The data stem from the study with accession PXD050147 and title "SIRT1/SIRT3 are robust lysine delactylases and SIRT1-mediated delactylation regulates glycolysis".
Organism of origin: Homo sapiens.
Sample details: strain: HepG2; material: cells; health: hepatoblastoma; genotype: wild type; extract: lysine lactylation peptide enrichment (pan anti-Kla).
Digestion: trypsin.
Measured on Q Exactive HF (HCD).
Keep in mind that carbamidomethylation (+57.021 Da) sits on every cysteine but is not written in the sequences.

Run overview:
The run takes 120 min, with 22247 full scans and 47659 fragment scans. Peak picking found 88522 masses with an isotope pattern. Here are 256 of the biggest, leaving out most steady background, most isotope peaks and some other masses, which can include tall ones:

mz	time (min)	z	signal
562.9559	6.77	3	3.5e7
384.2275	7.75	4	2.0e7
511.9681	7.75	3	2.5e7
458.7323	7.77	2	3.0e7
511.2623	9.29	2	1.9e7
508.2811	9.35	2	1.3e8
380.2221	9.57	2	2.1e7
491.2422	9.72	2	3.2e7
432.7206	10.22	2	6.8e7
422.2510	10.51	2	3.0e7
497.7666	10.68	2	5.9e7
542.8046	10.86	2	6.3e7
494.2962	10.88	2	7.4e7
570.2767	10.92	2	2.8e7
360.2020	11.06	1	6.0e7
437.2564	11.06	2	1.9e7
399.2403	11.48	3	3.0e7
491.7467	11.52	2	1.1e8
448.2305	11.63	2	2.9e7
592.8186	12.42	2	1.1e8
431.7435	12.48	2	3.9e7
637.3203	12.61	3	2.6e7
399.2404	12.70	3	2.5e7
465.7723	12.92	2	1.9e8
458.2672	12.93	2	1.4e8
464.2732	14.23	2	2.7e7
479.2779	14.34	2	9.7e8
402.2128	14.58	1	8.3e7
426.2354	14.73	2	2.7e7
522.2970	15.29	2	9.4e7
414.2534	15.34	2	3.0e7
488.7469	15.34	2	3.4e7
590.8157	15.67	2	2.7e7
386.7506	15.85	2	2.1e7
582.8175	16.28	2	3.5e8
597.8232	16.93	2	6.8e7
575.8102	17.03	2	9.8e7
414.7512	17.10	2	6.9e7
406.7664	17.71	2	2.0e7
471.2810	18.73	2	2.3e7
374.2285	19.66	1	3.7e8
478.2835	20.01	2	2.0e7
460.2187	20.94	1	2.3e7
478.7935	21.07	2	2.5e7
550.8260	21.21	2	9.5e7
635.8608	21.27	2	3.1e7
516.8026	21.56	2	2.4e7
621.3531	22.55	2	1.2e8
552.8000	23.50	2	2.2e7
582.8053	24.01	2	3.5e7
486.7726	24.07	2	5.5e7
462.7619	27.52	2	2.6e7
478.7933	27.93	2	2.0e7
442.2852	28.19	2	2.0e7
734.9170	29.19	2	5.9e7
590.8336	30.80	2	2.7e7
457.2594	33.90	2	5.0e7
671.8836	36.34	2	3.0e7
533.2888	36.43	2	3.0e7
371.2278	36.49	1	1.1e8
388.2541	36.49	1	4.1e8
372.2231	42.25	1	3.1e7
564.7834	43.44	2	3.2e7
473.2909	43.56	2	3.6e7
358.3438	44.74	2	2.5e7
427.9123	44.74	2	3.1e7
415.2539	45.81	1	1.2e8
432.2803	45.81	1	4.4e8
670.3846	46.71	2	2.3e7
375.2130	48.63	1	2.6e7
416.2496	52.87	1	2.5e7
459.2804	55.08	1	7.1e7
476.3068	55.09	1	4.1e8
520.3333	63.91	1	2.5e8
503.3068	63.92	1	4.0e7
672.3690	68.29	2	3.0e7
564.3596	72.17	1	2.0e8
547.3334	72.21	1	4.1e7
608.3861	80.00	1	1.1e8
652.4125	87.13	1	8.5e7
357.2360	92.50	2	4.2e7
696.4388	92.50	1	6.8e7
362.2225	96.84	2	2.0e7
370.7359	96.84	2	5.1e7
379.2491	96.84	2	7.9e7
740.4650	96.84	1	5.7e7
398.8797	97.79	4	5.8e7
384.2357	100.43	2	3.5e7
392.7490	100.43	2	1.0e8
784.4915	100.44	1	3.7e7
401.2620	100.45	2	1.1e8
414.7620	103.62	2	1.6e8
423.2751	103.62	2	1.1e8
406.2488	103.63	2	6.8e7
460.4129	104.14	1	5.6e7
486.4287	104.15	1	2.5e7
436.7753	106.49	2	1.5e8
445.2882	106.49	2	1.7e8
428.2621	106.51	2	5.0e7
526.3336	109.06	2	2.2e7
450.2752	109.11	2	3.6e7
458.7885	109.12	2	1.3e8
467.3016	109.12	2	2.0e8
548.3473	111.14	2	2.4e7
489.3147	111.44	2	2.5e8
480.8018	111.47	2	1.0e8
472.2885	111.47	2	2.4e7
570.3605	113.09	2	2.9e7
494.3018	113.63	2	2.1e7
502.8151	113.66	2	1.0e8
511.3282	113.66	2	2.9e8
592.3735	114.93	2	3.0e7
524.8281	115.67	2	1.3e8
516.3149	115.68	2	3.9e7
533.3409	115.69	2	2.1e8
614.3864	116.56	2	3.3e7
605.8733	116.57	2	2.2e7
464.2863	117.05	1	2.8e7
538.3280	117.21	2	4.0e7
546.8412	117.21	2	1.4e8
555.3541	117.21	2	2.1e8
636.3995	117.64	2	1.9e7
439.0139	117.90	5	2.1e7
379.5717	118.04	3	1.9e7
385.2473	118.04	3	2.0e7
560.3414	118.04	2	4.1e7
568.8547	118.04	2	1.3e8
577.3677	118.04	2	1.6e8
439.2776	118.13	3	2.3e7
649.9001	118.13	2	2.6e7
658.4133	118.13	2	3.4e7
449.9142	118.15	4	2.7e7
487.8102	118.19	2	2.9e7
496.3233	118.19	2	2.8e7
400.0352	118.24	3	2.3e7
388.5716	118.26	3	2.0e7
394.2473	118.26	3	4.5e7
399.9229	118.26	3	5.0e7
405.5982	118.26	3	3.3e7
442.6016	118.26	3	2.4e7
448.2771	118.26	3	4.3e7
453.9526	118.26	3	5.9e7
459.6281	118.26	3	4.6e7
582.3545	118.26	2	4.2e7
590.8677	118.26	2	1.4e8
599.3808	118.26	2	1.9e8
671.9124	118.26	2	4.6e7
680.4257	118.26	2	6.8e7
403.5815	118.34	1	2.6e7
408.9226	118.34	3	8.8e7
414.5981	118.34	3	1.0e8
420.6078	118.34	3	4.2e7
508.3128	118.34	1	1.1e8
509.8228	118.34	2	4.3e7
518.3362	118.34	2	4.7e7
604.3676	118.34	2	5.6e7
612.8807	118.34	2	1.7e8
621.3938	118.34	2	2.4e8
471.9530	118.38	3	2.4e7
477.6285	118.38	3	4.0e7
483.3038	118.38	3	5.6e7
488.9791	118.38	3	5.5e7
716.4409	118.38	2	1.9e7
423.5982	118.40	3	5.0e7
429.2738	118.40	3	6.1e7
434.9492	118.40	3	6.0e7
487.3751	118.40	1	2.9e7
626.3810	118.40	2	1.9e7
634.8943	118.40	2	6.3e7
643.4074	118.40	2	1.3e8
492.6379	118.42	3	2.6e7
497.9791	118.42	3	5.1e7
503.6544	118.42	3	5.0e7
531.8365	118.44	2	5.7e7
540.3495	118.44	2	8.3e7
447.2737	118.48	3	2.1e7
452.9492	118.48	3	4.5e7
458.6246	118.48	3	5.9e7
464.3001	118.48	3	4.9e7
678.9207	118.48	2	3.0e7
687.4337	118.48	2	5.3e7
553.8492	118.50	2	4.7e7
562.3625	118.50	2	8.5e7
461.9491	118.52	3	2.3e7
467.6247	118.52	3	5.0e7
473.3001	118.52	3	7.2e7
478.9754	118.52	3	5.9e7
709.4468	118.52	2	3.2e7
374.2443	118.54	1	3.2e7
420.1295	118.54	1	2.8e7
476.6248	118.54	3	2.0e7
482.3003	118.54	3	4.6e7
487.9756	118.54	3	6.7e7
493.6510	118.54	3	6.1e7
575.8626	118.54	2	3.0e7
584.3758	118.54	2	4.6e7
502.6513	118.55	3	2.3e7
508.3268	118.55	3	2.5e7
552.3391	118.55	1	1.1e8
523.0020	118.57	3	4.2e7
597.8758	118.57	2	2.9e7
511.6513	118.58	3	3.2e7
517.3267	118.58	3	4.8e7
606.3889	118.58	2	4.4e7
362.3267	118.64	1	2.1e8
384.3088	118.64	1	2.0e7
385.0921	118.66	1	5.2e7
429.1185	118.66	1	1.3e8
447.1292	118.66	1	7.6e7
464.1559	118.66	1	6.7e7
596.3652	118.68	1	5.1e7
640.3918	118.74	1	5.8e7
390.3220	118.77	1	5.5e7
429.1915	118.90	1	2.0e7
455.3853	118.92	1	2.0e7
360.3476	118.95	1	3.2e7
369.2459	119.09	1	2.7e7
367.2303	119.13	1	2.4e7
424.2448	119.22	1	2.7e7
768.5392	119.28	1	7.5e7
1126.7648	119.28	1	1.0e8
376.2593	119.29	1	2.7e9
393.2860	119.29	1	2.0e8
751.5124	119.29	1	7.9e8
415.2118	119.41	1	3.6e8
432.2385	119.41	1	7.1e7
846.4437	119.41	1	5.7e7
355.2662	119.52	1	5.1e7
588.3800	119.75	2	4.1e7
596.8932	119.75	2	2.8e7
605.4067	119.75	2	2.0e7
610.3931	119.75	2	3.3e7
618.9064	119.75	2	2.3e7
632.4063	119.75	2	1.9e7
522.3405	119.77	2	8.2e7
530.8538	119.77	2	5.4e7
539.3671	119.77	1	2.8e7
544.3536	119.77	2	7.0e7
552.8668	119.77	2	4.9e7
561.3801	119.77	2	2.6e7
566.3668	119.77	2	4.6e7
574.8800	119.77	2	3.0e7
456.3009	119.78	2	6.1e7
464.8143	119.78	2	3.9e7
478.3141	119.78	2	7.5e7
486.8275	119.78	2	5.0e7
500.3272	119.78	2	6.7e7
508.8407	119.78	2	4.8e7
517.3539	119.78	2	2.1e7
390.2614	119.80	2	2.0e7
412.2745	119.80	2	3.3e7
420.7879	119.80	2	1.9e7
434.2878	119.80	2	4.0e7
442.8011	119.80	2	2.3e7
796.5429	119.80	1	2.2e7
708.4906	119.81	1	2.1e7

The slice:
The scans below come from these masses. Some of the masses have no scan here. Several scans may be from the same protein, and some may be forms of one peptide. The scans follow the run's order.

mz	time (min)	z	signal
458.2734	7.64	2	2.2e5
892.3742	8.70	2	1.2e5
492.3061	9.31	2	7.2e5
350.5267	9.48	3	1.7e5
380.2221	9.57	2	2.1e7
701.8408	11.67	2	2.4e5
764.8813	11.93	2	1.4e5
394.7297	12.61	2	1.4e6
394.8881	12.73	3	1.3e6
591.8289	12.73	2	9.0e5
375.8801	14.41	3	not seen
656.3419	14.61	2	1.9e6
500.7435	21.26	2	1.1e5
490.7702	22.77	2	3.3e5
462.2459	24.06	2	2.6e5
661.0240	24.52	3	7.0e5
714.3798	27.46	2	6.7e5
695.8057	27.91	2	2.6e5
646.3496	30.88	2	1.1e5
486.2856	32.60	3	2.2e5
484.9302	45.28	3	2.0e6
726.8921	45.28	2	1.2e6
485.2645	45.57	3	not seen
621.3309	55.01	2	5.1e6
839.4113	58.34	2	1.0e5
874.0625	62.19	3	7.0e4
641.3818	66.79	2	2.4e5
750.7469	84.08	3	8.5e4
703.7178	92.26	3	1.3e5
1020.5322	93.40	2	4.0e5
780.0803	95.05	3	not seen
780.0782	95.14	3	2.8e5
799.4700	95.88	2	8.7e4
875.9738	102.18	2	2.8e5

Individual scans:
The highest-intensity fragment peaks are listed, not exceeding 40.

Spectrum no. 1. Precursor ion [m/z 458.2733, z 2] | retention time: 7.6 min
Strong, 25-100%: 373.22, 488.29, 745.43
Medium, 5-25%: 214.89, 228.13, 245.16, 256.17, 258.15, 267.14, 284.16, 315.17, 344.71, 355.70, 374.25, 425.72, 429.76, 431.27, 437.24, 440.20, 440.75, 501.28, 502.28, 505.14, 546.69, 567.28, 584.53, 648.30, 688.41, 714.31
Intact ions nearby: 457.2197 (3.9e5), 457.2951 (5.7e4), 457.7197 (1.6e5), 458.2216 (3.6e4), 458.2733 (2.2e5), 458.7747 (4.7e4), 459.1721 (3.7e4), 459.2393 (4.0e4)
Sequence: GLGK(lac)GGAKR, moderate, 75%
Source protein: Histone H4 (H4C1, P62805), if the peptide is right
Annotated peaks: 228.13 [b3]; 258.15 [int GK(lac)]; 344.71 [y6(2+)]; 373.22 [y7(2+)]; 374.25 [y3]; 429.76 [y8(2+)]; 431.27 [y4]; 488.29 [y5]; 688.41 [y6]; 745.43 [y7]

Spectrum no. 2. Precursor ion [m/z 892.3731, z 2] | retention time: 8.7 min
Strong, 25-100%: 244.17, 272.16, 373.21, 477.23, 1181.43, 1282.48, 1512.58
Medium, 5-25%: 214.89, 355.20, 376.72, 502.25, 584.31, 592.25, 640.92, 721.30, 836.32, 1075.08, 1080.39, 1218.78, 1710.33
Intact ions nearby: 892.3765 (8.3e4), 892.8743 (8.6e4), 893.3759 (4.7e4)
Sequence: K(lac)ATETTDEDEDGGSEK, strong, 90%
Source protein: Lysine-specific histone demethylase 2 (KDM1B, Q8NB78)
Annotated peaks: 244.17 [a2]; 272.16 [b2]; 355.20 [b3-H2O]; 373.21 [b3]; 477.23 [y5]; 502.25 [b4]; 592.25 [y6]; 721.30 [y7]; 836.32 [y8]; 1080.39 [y10]; 1181.43 [y11]; 1282.48 [y12]; 1512.58 [y14]

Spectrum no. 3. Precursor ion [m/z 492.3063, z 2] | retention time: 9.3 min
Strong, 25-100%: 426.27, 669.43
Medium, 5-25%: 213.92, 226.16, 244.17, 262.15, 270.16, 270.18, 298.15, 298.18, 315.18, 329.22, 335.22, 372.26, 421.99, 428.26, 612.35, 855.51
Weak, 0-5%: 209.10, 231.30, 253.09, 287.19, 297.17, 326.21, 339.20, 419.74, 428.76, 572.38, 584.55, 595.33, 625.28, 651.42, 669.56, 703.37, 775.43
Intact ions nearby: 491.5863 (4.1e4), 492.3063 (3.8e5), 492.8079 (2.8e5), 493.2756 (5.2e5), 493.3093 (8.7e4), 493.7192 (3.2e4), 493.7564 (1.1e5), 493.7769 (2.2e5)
Sequence: KWPK(lac)KPK, strong, 90%
Source protein: Ribosomal L1 domain-containing protein 1 (RSL1D1, O76021)
Annotated peaks: 226.16 [y2-H2O]; 244.17 [y2]; 270.18 [int PK(lac)-CO]; 287.19 [a2]; 297.17 [b2-H2O]; 298.15 [b2-NH3]; 298.18 [int PK(lac)]; 315.18 [b2]; 329.22 [int K(lac)K]; 335.22 [y5(2+)]; 372.26 [y3]; 419.74 [y6-NH3(2+)]; 426.27 [int PK(lac)K]; 428.26 [y6(2+)]; 572.38 [y4]; 595.33 [b4-NH3]; 612.35 [b4]; 669.43 [y5]; 855.51 [y6]

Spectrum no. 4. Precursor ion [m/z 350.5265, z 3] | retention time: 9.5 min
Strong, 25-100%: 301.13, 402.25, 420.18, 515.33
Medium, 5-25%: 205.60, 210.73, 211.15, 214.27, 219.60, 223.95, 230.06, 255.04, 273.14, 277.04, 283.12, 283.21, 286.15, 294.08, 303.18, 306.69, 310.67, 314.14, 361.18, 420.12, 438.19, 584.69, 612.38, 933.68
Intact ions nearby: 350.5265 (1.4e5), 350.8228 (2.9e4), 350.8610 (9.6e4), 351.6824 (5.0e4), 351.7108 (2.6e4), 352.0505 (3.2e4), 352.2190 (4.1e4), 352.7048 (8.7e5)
Sequence: HYHPIVQR, very strong, 99%
Source protein: Nucleolar complex protein 3 homolog (NOC3L, Q8WTT2)
Annotated peaks: 211.15 [int PI]; 219.60 [b3(2+)]; 273.14 [a2]; 283.12 [b2-H2O]; 286.15 [y2-NH3]; 301.13 [b2]; 303.18 [y2]; 306.69 [y5(2+)]; 402.25 [y3]; 420.18 [b3-H2O]; 438.19 [b3]; 515.33 [y4]; 612.38 [y5]

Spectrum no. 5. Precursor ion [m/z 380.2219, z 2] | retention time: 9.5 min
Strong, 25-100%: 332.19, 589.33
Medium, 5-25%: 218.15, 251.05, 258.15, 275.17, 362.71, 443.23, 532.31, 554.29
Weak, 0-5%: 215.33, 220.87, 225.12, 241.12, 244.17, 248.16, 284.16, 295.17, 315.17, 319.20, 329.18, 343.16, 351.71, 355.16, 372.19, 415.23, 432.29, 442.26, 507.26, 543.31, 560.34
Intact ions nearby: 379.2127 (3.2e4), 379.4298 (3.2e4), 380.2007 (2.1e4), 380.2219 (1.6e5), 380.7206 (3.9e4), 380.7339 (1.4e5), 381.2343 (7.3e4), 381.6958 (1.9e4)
Sequence: GLGK(lac)GGAK, moderate, 75%
Source protein: Histone H4 (H4C1, P62805) (or a close relative), if the peptide is right
Annotated peaks: 218.15 [y2]; 258.15 [y3-NH3]; 275.17 [y3]; 295.17 [y6(2+)]; 315.17 [y4-NH3]; 332.19 [y4]; 351.71 [y7(2+)]; 372.19 [int GK(lac)GG]; 532.31 [y5]; 589.33 [y6]

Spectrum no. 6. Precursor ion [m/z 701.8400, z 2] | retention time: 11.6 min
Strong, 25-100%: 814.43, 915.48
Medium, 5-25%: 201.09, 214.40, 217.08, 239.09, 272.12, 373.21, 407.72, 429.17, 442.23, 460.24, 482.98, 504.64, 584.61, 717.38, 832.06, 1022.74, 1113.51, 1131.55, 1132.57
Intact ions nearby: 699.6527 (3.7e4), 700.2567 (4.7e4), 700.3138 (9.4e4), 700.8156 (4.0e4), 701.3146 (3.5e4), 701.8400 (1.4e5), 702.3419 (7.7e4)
Sequence: AAESETPGK(lac)SPEK, strong, 90%
Source protein: Ribosomal L1 domain-containing protein 1 (RSL1D1, O76021)
Annotated peaks: 201.09 [int AE]; 217.08 [int ES]; 272.12 [b3]; 373.21 [y3]; 407.72 [y7(2+)]; 442.23 [y4-H2O]; 460.24 [y4]; 717.38 [y6]; 814.43 [y7]; 915.48 [y8]; 1131.55 [y10]

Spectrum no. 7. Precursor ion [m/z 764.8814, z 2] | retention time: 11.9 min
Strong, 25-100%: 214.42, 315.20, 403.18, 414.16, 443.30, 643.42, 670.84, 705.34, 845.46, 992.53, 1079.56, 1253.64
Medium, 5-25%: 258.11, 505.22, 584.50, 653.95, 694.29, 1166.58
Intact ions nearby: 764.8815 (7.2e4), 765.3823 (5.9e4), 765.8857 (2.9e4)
Sequence: TSSSSSFSDK(lac)KPAK, moderate, 70% or TSSSSSFSDKK(lac)PAK, very weak, 20%
The doubt is over which residue is modified.
Source protein: Protein ENL (MLLT1, Q03111)
Annotated peaks (top candidate): 258.11 [b3-H2O]; 315.20 [y3]; 403.18 [int SDK(lac)]; 443.30 [y4]; 643.42 [y5]; 670.84 [y12(2+)]; 705.34 [y13-H2O(2+)]; 845.46 [y7]; 992.53 [y8]; 1079.56 [y9]; 1166.58 [y10]; 1253.64 [y11]

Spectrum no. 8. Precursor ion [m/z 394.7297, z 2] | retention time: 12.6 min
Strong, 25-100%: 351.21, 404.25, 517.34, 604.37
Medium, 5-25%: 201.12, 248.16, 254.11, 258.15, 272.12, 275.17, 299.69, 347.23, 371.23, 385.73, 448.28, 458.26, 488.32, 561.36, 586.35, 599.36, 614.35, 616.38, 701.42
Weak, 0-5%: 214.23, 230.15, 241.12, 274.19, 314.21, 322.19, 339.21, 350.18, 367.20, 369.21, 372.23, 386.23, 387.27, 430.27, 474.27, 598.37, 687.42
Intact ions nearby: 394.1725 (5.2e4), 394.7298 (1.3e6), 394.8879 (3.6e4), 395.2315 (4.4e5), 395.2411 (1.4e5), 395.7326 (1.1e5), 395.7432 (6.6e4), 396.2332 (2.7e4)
Sequence: SPSLGK(lac)K, weak, 50% or SPSLGKK(lac), very weak, 25%
The doubt is over which residue is modified.
Source protein: Ribosomal L1 domain-containing protein 1 (RSL1D1, O76021), if the peptide is right
Annotated peaks (top candidate): 201.12 [int SL]; 230.15 [int GK(lac)-CO]; 254.11 [b3-H2O]; 258.15 [int GK(lac)]; 272.12 [b3]; 347.23 [y2]; 351.21 [y6(2+)]; 367.20 [b4-H2O]; 371.23 [int LGK(lac)]; 385.73 [precursor-H2O(2+)]; 404.25 [y3]; 458.26 [int SLGK(lac)]; 517.34 [y4]; 586.35 [y5-H2O]; 604.37 [y5]; 701.42 [y6]

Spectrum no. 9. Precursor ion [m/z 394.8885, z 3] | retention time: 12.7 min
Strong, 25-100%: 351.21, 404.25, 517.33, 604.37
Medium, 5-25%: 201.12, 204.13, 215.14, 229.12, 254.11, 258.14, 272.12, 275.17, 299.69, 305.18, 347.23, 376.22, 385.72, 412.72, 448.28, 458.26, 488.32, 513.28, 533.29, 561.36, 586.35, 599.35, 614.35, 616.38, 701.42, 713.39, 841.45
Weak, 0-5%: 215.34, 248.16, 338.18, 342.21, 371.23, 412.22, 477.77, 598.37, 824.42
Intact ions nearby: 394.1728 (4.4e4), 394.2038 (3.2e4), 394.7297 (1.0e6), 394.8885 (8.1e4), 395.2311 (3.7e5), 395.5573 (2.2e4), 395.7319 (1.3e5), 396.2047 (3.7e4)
Sequence: VEIQK(lac)HATGK, moderate, 75%
Source protein: Ribosomal L1 domain-containing protein 1 (RSL1D1, O76021), if the peptide is right
Annotated peaks: 201.12 [a2]; 204.13 [y2]; 229.12 [b2]; 305.18 [y3]; 376.22 [y4]; 412.22 [y7-H2O(2+)]; 412.72 [y7-NH3(2+)]; 477.77 [y8(2+)]; 513.28 [y5]; 533.29 [y9-H2O(2+)]; 713.39 [y6]; 824.42 [y7-NH3]; 841.45 [y7]

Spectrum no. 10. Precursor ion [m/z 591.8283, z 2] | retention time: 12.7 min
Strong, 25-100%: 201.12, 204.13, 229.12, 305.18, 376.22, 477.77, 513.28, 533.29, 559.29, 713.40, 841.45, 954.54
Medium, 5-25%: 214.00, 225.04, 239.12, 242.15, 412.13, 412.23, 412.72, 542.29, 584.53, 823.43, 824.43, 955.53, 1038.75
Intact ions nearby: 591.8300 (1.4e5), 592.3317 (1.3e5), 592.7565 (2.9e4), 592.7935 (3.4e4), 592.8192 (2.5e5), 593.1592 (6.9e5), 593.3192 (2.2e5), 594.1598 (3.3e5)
Sequence: VEIQK(lac)HATGK, strong, 90%
Source protein: Ribosomal L1 domain-containing protein 1 (RSL1D1, O76021)
Annotated peaks: 201.12 [a2]; 204.13 [y2]; 229.12 [b2]; 242.15 [int IQ]; 305.18 [y3]; 376.22 [y4]; 412.23 [y7-H2O(2+)]; 412.72 [y7-NH3(2+)]; 477.77 [y8(2+)]; 513.28 [y5]; 533.29 [y9-H2O(2+)]; 542.29 [y9(2+)]; 713.40 [y6]; 824.43 [y7-NH3]; 841.45 [y7]; 954.54 [y8]

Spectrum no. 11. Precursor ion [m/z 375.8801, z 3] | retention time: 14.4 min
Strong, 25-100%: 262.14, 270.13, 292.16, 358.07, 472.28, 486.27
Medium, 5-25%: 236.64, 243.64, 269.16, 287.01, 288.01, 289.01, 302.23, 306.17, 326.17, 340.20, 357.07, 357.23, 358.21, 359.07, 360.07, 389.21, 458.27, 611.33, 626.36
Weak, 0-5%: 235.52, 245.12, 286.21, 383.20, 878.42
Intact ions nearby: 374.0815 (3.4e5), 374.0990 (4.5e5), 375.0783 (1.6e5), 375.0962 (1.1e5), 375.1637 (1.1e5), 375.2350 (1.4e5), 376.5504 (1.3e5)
Sequence: K(lac)REPAPLDK, strong, 90%
Source protein: Genetic suppressor element 1 (GSE1, Q14687)
Annotated peaks: 236.64 [y4(2+)]; 243.64 [b3(2+)]; 262.14 [y2]; 292.16 [b4(2+)]; 326.17 [int PLD]; 340.20 [b2-NH3]; 357.23 [b2]; 383.20 [int REP]; 458.27 [a3]; 472.28 [y4]; 486.27 [b3]

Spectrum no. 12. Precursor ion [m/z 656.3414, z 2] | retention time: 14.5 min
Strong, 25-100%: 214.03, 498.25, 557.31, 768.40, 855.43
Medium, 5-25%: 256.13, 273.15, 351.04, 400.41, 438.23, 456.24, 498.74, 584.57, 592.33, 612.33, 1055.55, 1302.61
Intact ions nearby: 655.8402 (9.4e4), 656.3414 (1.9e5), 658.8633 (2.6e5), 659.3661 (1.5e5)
Sequence: SPAK(lac)SPNPSTPR selected as M+1, weak, 40%
Source protein: Ribosomal L1 domain-containing protein 1 (RSL1D1, O76021), if the peptide is right
Annotated peaks: 256.13 [b3]; 438.23 [b4-H2O]; 456.24 [b4]; 557.31 [y5]; 612.33 [y11(2+)]; 768.40 [y7]; 855.43 [y8]; 1055.55 [y9]

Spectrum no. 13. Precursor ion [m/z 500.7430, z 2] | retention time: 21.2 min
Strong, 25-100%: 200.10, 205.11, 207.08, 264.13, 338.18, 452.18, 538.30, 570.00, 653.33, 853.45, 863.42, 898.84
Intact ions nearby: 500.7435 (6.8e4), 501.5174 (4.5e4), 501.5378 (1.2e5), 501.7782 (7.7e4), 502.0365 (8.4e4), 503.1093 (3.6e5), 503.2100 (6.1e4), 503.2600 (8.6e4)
Sequence: M(ox)SLDK(lac)YR, strong, 90%
Source protein: Cyclin-T2 (CCNT2, O60583)
Annotated peaks: 207.08 [a2]; 338.18 [y2]; 538.30 [y3]; 653.33 [y4]; 853.45 [y6]

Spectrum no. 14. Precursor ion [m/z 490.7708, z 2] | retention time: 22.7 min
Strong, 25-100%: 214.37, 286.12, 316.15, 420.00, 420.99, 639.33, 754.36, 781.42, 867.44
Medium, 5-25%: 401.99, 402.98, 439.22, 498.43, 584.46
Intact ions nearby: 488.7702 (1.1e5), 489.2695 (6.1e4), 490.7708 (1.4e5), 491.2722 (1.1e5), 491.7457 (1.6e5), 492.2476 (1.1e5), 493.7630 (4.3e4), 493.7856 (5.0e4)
Sequence: IIDK(lac)YEK, strong, 90%
Source protein: Nucleolar complex protein 3 homolog (NOC3L, Q8WTT2)
Annotated peaks: 439.22 [y3]; 639.33 [y4]; 754.36 [y5]; 867.44 [y6]

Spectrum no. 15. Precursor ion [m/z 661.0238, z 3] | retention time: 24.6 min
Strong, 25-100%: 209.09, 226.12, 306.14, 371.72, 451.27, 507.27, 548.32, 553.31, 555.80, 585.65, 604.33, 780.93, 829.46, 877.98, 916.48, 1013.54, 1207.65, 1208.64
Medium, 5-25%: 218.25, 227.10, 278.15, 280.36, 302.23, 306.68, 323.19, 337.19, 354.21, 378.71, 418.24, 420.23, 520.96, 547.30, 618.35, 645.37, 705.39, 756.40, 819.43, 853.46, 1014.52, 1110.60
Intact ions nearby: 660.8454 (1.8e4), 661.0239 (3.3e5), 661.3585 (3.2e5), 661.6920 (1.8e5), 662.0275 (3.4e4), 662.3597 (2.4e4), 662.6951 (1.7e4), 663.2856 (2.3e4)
Sequence: EPPPPQKPPPPNSK(lac)VSGR, weak, 60%
Source protein: Protein ENL (MLLT1, Q03111), if the peptide is right
Annotated peaks: 209.09 [b2-H2O]; 226.12 [int PQ]; 227.10 [b2]; 306.14 [b3-H2O]; 354.21 [int PQK]; 378.71 [b7-H2O(2+)]; 418.24 [y4]; 451.27 [int PPQK]; 507.27 [y9(2+)]; 547.30 [y10-NH3(2+)]; 548.32 [int PPPQK]; 553.31 [y15(3+)]; 555.80 [y10(2+)]; 585.65 [y16(3+)]; 604.33 [y11(2+)]; 618.35 [y5]; 645.37 [int PPPPQK]; 705.39 [y6]; 756.40 [b7-H2O]; 780.93 [y14(2+)]; 819.43 [y7]; 829.46 [y15(2+)]; 853.46 [b8-H2O]; 877.98 [y16(2+)]; 916.48 [y8]; 1013.54 [y9]; 1110.60 [y10]; 1207.65 [y11]

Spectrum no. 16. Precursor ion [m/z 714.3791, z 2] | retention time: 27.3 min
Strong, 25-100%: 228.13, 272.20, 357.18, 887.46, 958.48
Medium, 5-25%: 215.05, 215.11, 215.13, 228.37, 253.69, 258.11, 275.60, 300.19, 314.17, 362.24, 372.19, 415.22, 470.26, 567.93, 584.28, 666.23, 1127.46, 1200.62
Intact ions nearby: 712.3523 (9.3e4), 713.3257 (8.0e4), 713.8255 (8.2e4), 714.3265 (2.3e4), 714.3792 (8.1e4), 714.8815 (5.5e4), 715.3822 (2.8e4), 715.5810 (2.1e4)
Sequence: VQELAPASGEK(lac)AR, very weak, 35%
Source protein: Genetic suppressor element 1 (GSE1, Q14687), if the peptide is right
Annotated peaks: 228.13 [b2]; 258.11 [int QE]; 314.17 [int ELA]; 357.18 [b3]; 470.26 [b4]; 887.46 [y8]; 1200.62 [y11]

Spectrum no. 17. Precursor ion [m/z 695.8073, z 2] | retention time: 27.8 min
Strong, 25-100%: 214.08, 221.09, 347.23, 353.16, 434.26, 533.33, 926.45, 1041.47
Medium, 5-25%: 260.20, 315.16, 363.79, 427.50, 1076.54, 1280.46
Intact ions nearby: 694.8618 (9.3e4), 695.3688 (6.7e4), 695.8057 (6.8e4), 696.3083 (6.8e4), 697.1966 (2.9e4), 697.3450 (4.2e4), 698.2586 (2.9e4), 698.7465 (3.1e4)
Sequence: GYEDDDYVSK(lac)K, strong, 85%
Source protein: Cyclin-H (CCNH, P51946)
Annotated peaks: 221.09 [b2]; 347.23 [y2]; 434.26 [y3]; 533.33 [y4]; 926.45 [y7]; 1041.47 [y8]

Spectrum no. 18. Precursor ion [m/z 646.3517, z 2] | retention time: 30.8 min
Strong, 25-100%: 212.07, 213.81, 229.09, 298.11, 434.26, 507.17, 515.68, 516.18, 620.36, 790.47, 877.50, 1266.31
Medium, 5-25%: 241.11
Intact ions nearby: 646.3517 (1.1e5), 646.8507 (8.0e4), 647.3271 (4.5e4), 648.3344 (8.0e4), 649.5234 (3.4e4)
Sequence: NNSVSGLSVK(lac)SK, weak, 40%
Source protein: Probable ATP-dependent RNA helicase DDX20 (DDX20, Q9UHI6), if the peptide is right
Annotated peaks: 212.07 [b2-NH3]; 229.09 [b2]; 298.11 [b3-H2O]; 434.26 [y3]; 620.36 [y5]; 790.47 [y7]; 877.50 [y8]

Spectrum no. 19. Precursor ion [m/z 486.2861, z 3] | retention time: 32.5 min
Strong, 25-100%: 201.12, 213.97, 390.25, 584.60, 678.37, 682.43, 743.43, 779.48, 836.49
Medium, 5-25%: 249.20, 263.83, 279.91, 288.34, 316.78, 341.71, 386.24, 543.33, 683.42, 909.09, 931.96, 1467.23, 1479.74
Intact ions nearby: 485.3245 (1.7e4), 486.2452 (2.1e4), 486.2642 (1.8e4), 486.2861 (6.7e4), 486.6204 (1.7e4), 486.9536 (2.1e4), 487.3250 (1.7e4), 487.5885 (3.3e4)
Sequence: ARPPAQGPPK(lac)IPR, very weak, 35%
Source protein: Zinc finger protein 48 (ZNF48, Q96MX3), if the peptide is right
Annotated peaks: 341.71 [y5(2+)]; 390.25 [y6(2+)]; 678.37 [b7]; 682.43 [y5]; 779.48 [y6]; 836.49 [y7]

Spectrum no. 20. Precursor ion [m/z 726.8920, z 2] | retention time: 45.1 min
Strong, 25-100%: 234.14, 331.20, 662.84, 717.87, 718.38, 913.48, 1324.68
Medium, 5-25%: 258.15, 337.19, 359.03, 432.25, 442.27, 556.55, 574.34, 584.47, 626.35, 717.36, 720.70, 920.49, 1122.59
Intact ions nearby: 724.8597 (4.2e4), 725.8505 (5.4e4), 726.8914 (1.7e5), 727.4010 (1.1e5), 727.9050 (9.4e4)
Sequence: KPEAK(lac)FFTTPSK, strong, 90%
Source protein: Ribosomal L1 domain-containing protein 1 (RSL1D1, O76021)
Annotated peaks: 234.14 [y2]; 331.20 [y3]; 337.19 [b3-H2O]; 432.25 [y4]; 626.35 [b5]; 662.84 [y11(2+)]; 717.87 [precursor-H2O(2+)]; 718.38 [precursor-NH3(2+)]; 920.49 [b7]; 1122.59 [b9]; 1324.68 [y11]

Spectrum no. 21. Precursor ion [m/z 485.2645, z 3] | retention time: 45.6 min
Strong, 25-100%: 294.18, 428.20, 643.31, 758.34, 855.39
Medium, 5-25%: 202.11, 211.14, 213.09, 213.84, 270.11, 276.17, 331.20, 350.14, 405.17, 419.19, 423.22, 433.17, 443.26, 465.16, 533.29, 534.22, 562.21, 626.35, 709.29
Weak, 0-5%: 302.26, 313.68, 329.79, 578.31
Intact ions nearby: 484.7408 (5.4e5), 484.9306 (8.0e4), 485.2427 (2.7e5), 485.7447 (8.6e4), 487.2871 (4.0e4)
Sequence: K(lac)PEAKFFTTPSK selected as M+1, very weak, 35%
Source protein: Ribosomal L1 domain-containing protein 1 (RSL1D1, O76021), if the peptide is right
Annotated peaks: 313.68 [b5(2+)]; 331.20 [y3]; 533.29 [y5]; 578.31 [y10(2+)]; 626.35 [b5]

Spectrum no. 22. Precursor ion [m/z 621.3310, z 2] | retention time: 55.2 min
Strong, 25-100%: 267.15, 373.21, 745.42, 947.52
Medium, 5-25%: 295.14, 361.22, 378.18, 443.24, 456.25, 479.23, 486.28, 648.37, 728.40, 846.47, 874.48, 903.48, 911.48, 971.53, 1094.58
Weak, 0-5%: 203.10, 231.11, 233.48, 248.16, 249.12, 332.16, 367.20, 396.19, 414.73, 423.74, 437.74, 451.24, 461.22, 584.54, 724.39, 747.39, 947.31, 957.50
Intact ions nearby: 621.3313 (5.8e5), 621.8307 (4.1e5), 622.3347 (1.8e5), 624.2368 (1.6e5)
Sequence: FFTTPSK(lac)SVR, strong, 90%
Source protein: Ribosomal L1 domain-containing protein 1 (RSL1D1, O76021)
Annotated peaks: 203.10 [int TT]; 231.11 [int FT-H2O]; 249.12 [int FT]; 267.15 [a2]; 295.14 [b2]; 361.22 [y3]; 373.21 [y6(2+)]; 378.18 [b3-H2O]; 396.19 [b3]; 414.73 [y7-H2O(2+)]; 423.74 [y7(2+)]; 479.23 [b4-H2O]; 648.37 [y5]; 728.40 [y6-NH3]; 745.42 [y6]; 846.47 [y7]; 947.52 [y8]; 1094.58 [y9]

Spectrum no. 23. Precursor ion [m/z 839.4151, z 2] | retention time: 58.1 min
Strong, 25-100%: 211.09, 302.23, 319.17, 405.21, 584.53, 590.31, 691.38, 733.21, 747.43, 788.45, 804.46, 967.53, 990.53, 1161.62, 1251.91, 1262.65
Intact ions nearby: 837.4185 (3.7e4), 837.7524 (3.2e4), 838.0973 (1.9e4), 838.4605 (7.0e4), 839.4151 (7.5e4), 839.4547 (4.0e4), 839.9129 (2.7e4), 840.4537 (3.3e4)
Sequence: AENTTGNWLTAK(lac)SGR, weak, 40%
Source protein: Homeobox protein Hox-C10 (HOXC10, Q9NYD6), if the peptide is right
Annotated peaks: 319.17 [y3]; 691.38 [y6]; 804.46 [y7]; 990.53 [y8]; 1161.62 [y10]; 1262.65 [y11]

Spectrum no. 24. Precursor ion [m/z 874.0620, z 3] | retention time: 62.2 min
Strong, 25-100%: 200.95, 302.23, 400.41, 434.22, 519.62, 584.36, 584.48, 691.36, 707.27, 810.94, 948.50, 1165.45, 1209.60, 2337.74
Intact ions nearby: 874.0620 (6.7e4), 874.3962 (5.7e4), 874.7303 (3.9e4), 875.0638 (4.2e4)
Sequence: EDVDPHNGADDVFSSSGSLGK(lac)ASEK, weak, 40%
Source protein: MRG/MORF4L-binding protein (MRGBP, Q9NV56), if the peptide is right
Annotated peaks: 434.22 [y4]; 691.36 [y6]; 948.50 [y9]; 1165.45 [b11]; 1209.60 [y12]

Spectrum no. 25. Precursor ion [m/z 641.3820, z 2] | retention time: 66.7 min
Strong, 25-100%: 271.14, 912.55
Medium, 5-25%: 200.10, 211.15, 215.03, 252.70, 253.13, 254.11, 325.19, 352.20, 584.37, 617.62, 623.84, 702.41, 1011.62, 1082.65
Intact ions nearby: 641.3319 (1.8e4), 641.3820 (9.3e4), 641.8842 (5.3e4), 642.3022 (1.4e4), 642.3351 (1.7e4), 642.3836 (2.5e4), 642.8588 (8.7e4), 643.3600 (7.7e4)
Sequence: QAAVPLVK(lac)VER, very weak, 35%
Source protein: Genetic suppressor element 1 (GSE1, Q14687), if the peptide is right
Annotated peaks: 200.10 [b2]; 211.15 [int PL]; 253.13 [b3-H2O]; 254.11 [b3-NH3]; 271.14 [b3]; 352.20 [b4-H2O]; 702.41 [y5]; 912.55 [y7]; 1011.62 [y8]; 1082.65 [y9]

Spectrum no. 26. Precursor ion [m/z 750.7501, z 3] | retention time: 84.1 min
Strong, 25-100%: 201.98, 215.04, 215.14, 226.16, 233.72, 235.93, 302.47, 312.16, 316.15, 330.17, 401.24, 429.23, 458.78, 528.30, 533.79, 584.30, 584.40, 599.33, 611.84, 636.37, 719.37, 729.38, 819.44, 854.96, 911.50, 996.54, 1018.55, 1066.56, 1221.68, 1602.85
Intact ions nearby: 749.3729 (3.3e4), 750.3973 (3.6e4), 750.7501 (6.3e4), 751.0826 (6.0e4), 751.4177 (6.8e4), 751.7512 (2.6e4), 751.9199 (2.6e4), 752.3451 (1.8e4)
Sequence: ITDVLAK(lac)SEPKPGLPEDLQK, weak, 40%
Source protein: Protein CMSS1 (CMSS1, Q9BQ75), if the peptide is right
Annotated peaks: 215.14 [b2]; 226.16 [int PK]; 312.16 [b3-H2O]; 316.15 [int TDV]; 330.17 [b3]; 401.24 [a4]; 429.23 [b4]; 719.37 [y13(2+)]; 729.38 [y6]; 819.44 [y14(2+)]; 854.96 [y15(2+)]; 911.50 [y16(2+)]; 996.54 [y9]; 1018.55 [y18(2+)]; 1221.68 [y11]

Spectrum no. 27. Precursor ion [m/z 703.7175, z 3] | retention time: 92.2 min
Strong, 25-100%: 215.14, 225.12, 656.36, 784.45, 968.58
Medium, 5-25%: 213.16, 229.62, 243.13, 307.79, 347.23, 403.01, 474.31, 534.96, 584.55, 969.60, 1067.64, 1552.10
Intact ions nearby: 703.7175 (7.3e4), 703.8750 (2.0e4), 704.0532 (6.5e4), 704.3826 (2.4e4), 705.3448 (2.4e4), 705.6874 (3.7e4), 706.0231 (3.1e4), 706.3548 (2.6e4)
Sequence: EIEGEEIEIVLAKPPDK(lac)K, weak, 40%
Source protein: Heterogeneous nuclear ribonucleoprotein R (HNRNPR, O43390), if the peptide is right
Annotated peaks: 213.16 [int IV]; 215.14 [a2]; 225.12 [b2-H2O]; 243.13 [b2]; 347.23 [y2]; 656.36 [y5]; 784.45 [y6]; 968.58 [y8]; 1067.64 [y9]

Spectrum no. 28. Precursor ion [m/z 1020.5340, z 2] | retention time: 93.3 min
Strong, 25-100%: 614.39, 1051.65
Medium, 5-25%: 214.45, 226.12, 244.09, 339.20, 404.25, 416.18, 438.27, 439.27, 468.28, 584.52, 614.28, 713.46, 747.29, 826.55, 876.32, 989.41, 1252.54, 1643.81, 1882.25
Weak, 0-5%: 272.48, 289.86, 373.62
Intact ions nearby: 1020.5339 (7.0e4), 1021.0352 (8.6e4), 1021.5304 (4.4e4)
Sequence: ATNESEDEIPQLVPIGK(lac)K, weak, 40%
Source protein: Ribosomal L1 domain-containing protein 1 (RSL1D1, O76021), if the peptide is right
Annotated peaks: 226.12 [int PQ]; 244.09 [int NE]; 339.20 [int IPQ]; 404.25 [y3]; 416.18 [b4]; 468.28 [int PIGK(lac)]; 614.39 [y5]; 713.46 [y6]; 747.29 [b7]; 826.55 [y7]; 876.32 [b8]; 989.41 [b9]; 1051.65 [y9]

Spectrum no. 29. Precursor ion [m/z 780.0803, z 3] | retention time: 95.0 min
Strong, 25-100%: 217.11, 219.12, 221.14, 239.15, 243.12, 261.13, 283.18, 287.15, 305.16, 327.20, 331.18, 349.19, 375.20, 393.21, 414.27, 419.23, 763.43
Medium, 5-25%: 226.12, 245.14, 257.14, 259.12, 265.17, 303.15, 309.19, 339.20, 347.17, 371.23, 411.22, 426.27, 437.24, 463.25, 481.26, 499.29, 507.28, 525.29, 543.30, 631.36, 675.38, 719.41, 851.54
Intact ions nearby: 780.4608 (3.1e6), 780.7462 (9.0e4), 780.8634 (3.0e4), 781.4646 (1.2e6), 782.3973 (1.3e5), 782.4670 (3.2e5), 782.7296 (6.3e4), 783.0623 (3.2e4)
Sequence: AQVK(lac)ATNESEDEIPQLVPIGK, very weak, 35%
Source protein: Ribosomal L1 domain-containing protein 1 (RSL1D1, O76021), if the peptide is right
Annotated peaks: 393.21 [b7(2+)]; 414.27 [y4]; 426.27 [y8(2+)]; 499.29 [b4]; 851.54 [y8]

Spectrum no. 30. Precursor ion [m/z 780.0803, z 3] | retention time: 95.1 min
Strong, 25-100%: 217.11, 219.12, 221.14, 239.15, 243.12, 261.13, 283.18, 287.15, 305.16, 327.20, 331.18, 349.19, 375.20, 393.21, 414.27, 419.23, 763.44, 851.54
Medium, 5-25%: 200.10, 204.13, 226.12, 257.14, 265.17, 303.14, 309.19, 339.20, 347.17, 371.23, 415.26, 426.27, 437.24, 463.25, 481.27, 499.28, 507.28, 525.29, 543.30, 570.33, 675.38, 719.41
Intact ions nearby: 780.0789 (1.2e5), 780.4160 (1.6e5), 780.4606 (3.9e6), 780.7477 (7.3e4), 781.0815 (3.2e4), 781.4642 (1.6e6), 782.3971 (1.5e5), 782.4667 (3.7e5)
Sequence: AQVK(lac)ATNESEDEIPQLVPIGK, weak, 40%
Source protein: Ribosomal L1 domain-containing protein 1 (RSL1D1, O76021), if the peptide is right
Annotated peaks: 200.10 [b2]; 204.13 [y2]; 393.21 [b7(2+)]; 414.27 [y4]; 426.27 [y8(2+)]; 570.33 [b5]; 851.54 [y8]

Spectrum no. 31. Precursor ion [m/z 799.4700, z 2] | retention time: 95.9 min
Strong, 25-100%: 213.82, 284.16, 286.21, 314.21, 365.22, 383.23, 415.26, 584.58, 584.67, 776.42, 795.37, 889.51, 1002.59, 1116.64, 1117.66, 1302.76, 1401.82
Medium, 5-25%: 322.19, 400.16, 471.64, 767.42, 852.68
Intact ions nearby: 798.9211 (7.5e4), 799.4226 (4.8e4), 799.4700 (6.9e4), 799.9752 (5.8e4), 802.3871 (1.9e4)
Sequence: VPVSVNLLSK(lac)NLSR, strong, 85%
Source protein: Ribosomal L1 domain-containing protein 1 (RSL1D1, O76021)
Annotated peaks: 284.16 [int PVS]; 314.21 [int LLS]; 365.22 [b4-H2O]; 383.23 [b4]; 776.42 [y6]; 889.51 [y7]; 1002.59 [y8]; 1116.64 [y9]; 1302.76 [y11]; 1401.82 [y12]

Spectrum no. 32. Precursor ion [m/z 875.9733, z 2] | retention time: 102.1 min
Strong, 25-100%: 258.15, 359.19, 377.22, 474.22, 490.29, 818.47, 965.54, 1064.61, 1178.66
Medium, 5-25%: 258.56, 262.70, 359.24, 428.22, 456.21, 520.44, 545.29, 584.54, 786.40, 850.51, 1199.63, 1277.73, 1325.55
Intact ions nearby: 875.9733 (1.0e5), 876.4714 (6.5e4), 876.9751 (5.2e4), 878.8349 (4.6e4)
Sequence: K(lac)GTDVNVFNTILTTR, strong, 90%
Source protein: Annexin A1 (ANXA1, P04083)
Annotated peaks: 258.15 [b2]; 359.19 [b3]; 377.22 [y3]; 456.21 [b4-H2O]; 474.22 [b4]; 490.29 [y4]; 786.40 [b7]; 818.47 [y7]; 965.54 [y8]; 1064.61 [y9]; 1178.66 [y10]; 1277.73 [y11]

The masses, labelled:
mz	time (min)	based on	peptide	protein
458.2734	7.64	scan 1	GLGK(lac)GGAKR (uncertain)	H4C1, if the peptide is right
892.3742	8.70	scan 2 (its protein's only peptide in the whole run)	K(lac)ATETTDEDEDGGSEK	KDM1B (rests on one peptide)
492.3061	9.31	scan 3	KWPK(lac)KPK	RSL1D1
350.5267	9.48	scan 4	HYHPIVQR	NOC3L
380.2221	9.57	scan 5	GLGK(lac)GGAK (uncertain)	H4C1 (or a close relative), if the peptide is right
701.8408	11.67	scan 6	AAESETPGK(lac)SPEK	RSL1D1
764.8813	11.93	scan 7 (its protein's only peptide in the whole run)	TSSSSSFSDK(lac)KPAK (site uncertain)	MLLT1 (rests on one peptide)
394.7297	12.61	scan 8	SPSLGK(lac)K (uncertain)	RSL1D1, if the peptide is right
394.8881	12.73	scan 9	VEIQK(lac)HATGK (uncertain)	RSL1D1, if the peptide is right
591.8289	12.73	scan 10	VEIQK(lac)HATGK	RSL1D1
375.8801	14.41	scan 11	K(lac)REPAPLDK	GSE1
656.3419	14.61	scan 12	SPAK(lac)SPNPSTPR selected as M+1 (only a guess)	RSL1D1, if the peptide is right
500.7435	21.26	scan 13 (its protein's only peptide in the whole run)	M(ox)SLDK(lac)YR	CCNT2 (rests on one peptide)
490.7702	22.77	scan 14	IIDK(lac)YEK	NOC3L
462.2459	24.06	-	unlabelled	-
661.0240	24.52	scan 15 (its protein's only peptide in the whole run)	EPPPPQKPPPPNSK(lac)VSGR (uncertain)	MLLT1, if the peptide is right (rests on one peptide)
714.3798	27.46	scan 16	VQELAPASGEK(lac)AR (only a guess)	GSE1, if the peptide is right
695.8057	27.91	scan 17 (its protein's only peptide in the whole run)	GYEDDDYVSK(lac)K	CCNH (rests on one peptide)
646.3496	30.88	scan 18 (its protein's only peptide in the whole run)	NNSVSGLSVK(lac)SK (only a guess)	DDX20, if the peptide is right (rests on one peptide)
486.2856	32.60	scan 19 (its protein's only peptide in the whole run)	ARPPAQGPPK(lac)IPR (only a guess)	ZNF48, if the peptide is right (rests on one peptide)
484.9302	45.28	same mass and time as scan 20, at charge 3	KPEAK(lac)FFTTPSK	RSL1D1
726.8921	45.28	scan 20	KPEAK(lac)FFTTPSK	RSL1D1
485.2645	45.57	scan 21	K(lac)PEAKFFTTPSK selected as M+1 (only a guess)	RSL1D1, if the peptide is right
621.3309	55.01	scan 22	FFTTPSK(lac)SVR	RSL1D1
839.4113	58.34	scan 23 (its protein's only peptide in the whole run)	AENTTGNWLTAK(lac)SGR (only a guess)	HOXC10, if the peptide is right (rests on one peptide)
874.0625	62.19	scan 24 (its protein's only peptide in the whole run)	EDVDPHNGADDVFSSSGSLGK(lac)ASEK (only a guess)	MRGBP, if the peptide is right (rests on one peptide)
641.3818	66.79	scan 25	QAAVPLVK(lac)VER (only a guess)	GSE1, if the peptide is right
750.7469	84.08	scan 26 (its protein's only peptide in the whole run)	ITDVLAK(lac)SEPKPGLPEDLQK (only a guess)	CMSS1, if the peptide is right (rests on one peptide)
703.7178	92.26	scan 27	EIEGEEIEIVLAKPPDK(lac)K (only a guess)	HNRNPR, if the peptide is right
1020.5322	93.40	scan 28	ATNESEDEIPQLVPIGK(lac)K (only a guess)	RSL1D1, if the peptide is right
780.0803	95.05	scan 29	AQVK(lac)ATNESEDEIPQLVPIGK (only a guess)	RSL1D1, if the peptide is right
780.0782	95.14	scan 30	AQVK(lac)ATNESEDEIPQLVPIGK (only a guess)	RSL1D1, if the peptide is right
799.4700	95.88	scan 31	VPVSVNLLSK(lac)NLSR	RSL1D1
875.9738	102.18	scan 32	K(lac)GTDVNVFNTILTTR	ANXA1

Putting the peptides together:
- Scans 3, 6, 10, 20, 22 and 31: 6 peptides of Ribosomal L1 domain-containing protein 1 (RSL1D1, O76021). These scans cover residues 179-192, 381-390, 418-430, 457-471 and 479-485 of its 490 residues. Scans 8, 9, 12, 21, 28, 29 and 30 may belong here too.
- Scans 4 and 14: 2 peptides of Nucleolar complex protein 3 homolog (NOC3L, Q8WTT2). These scans cover residues 130-136 and 699-706 of its 800 residues.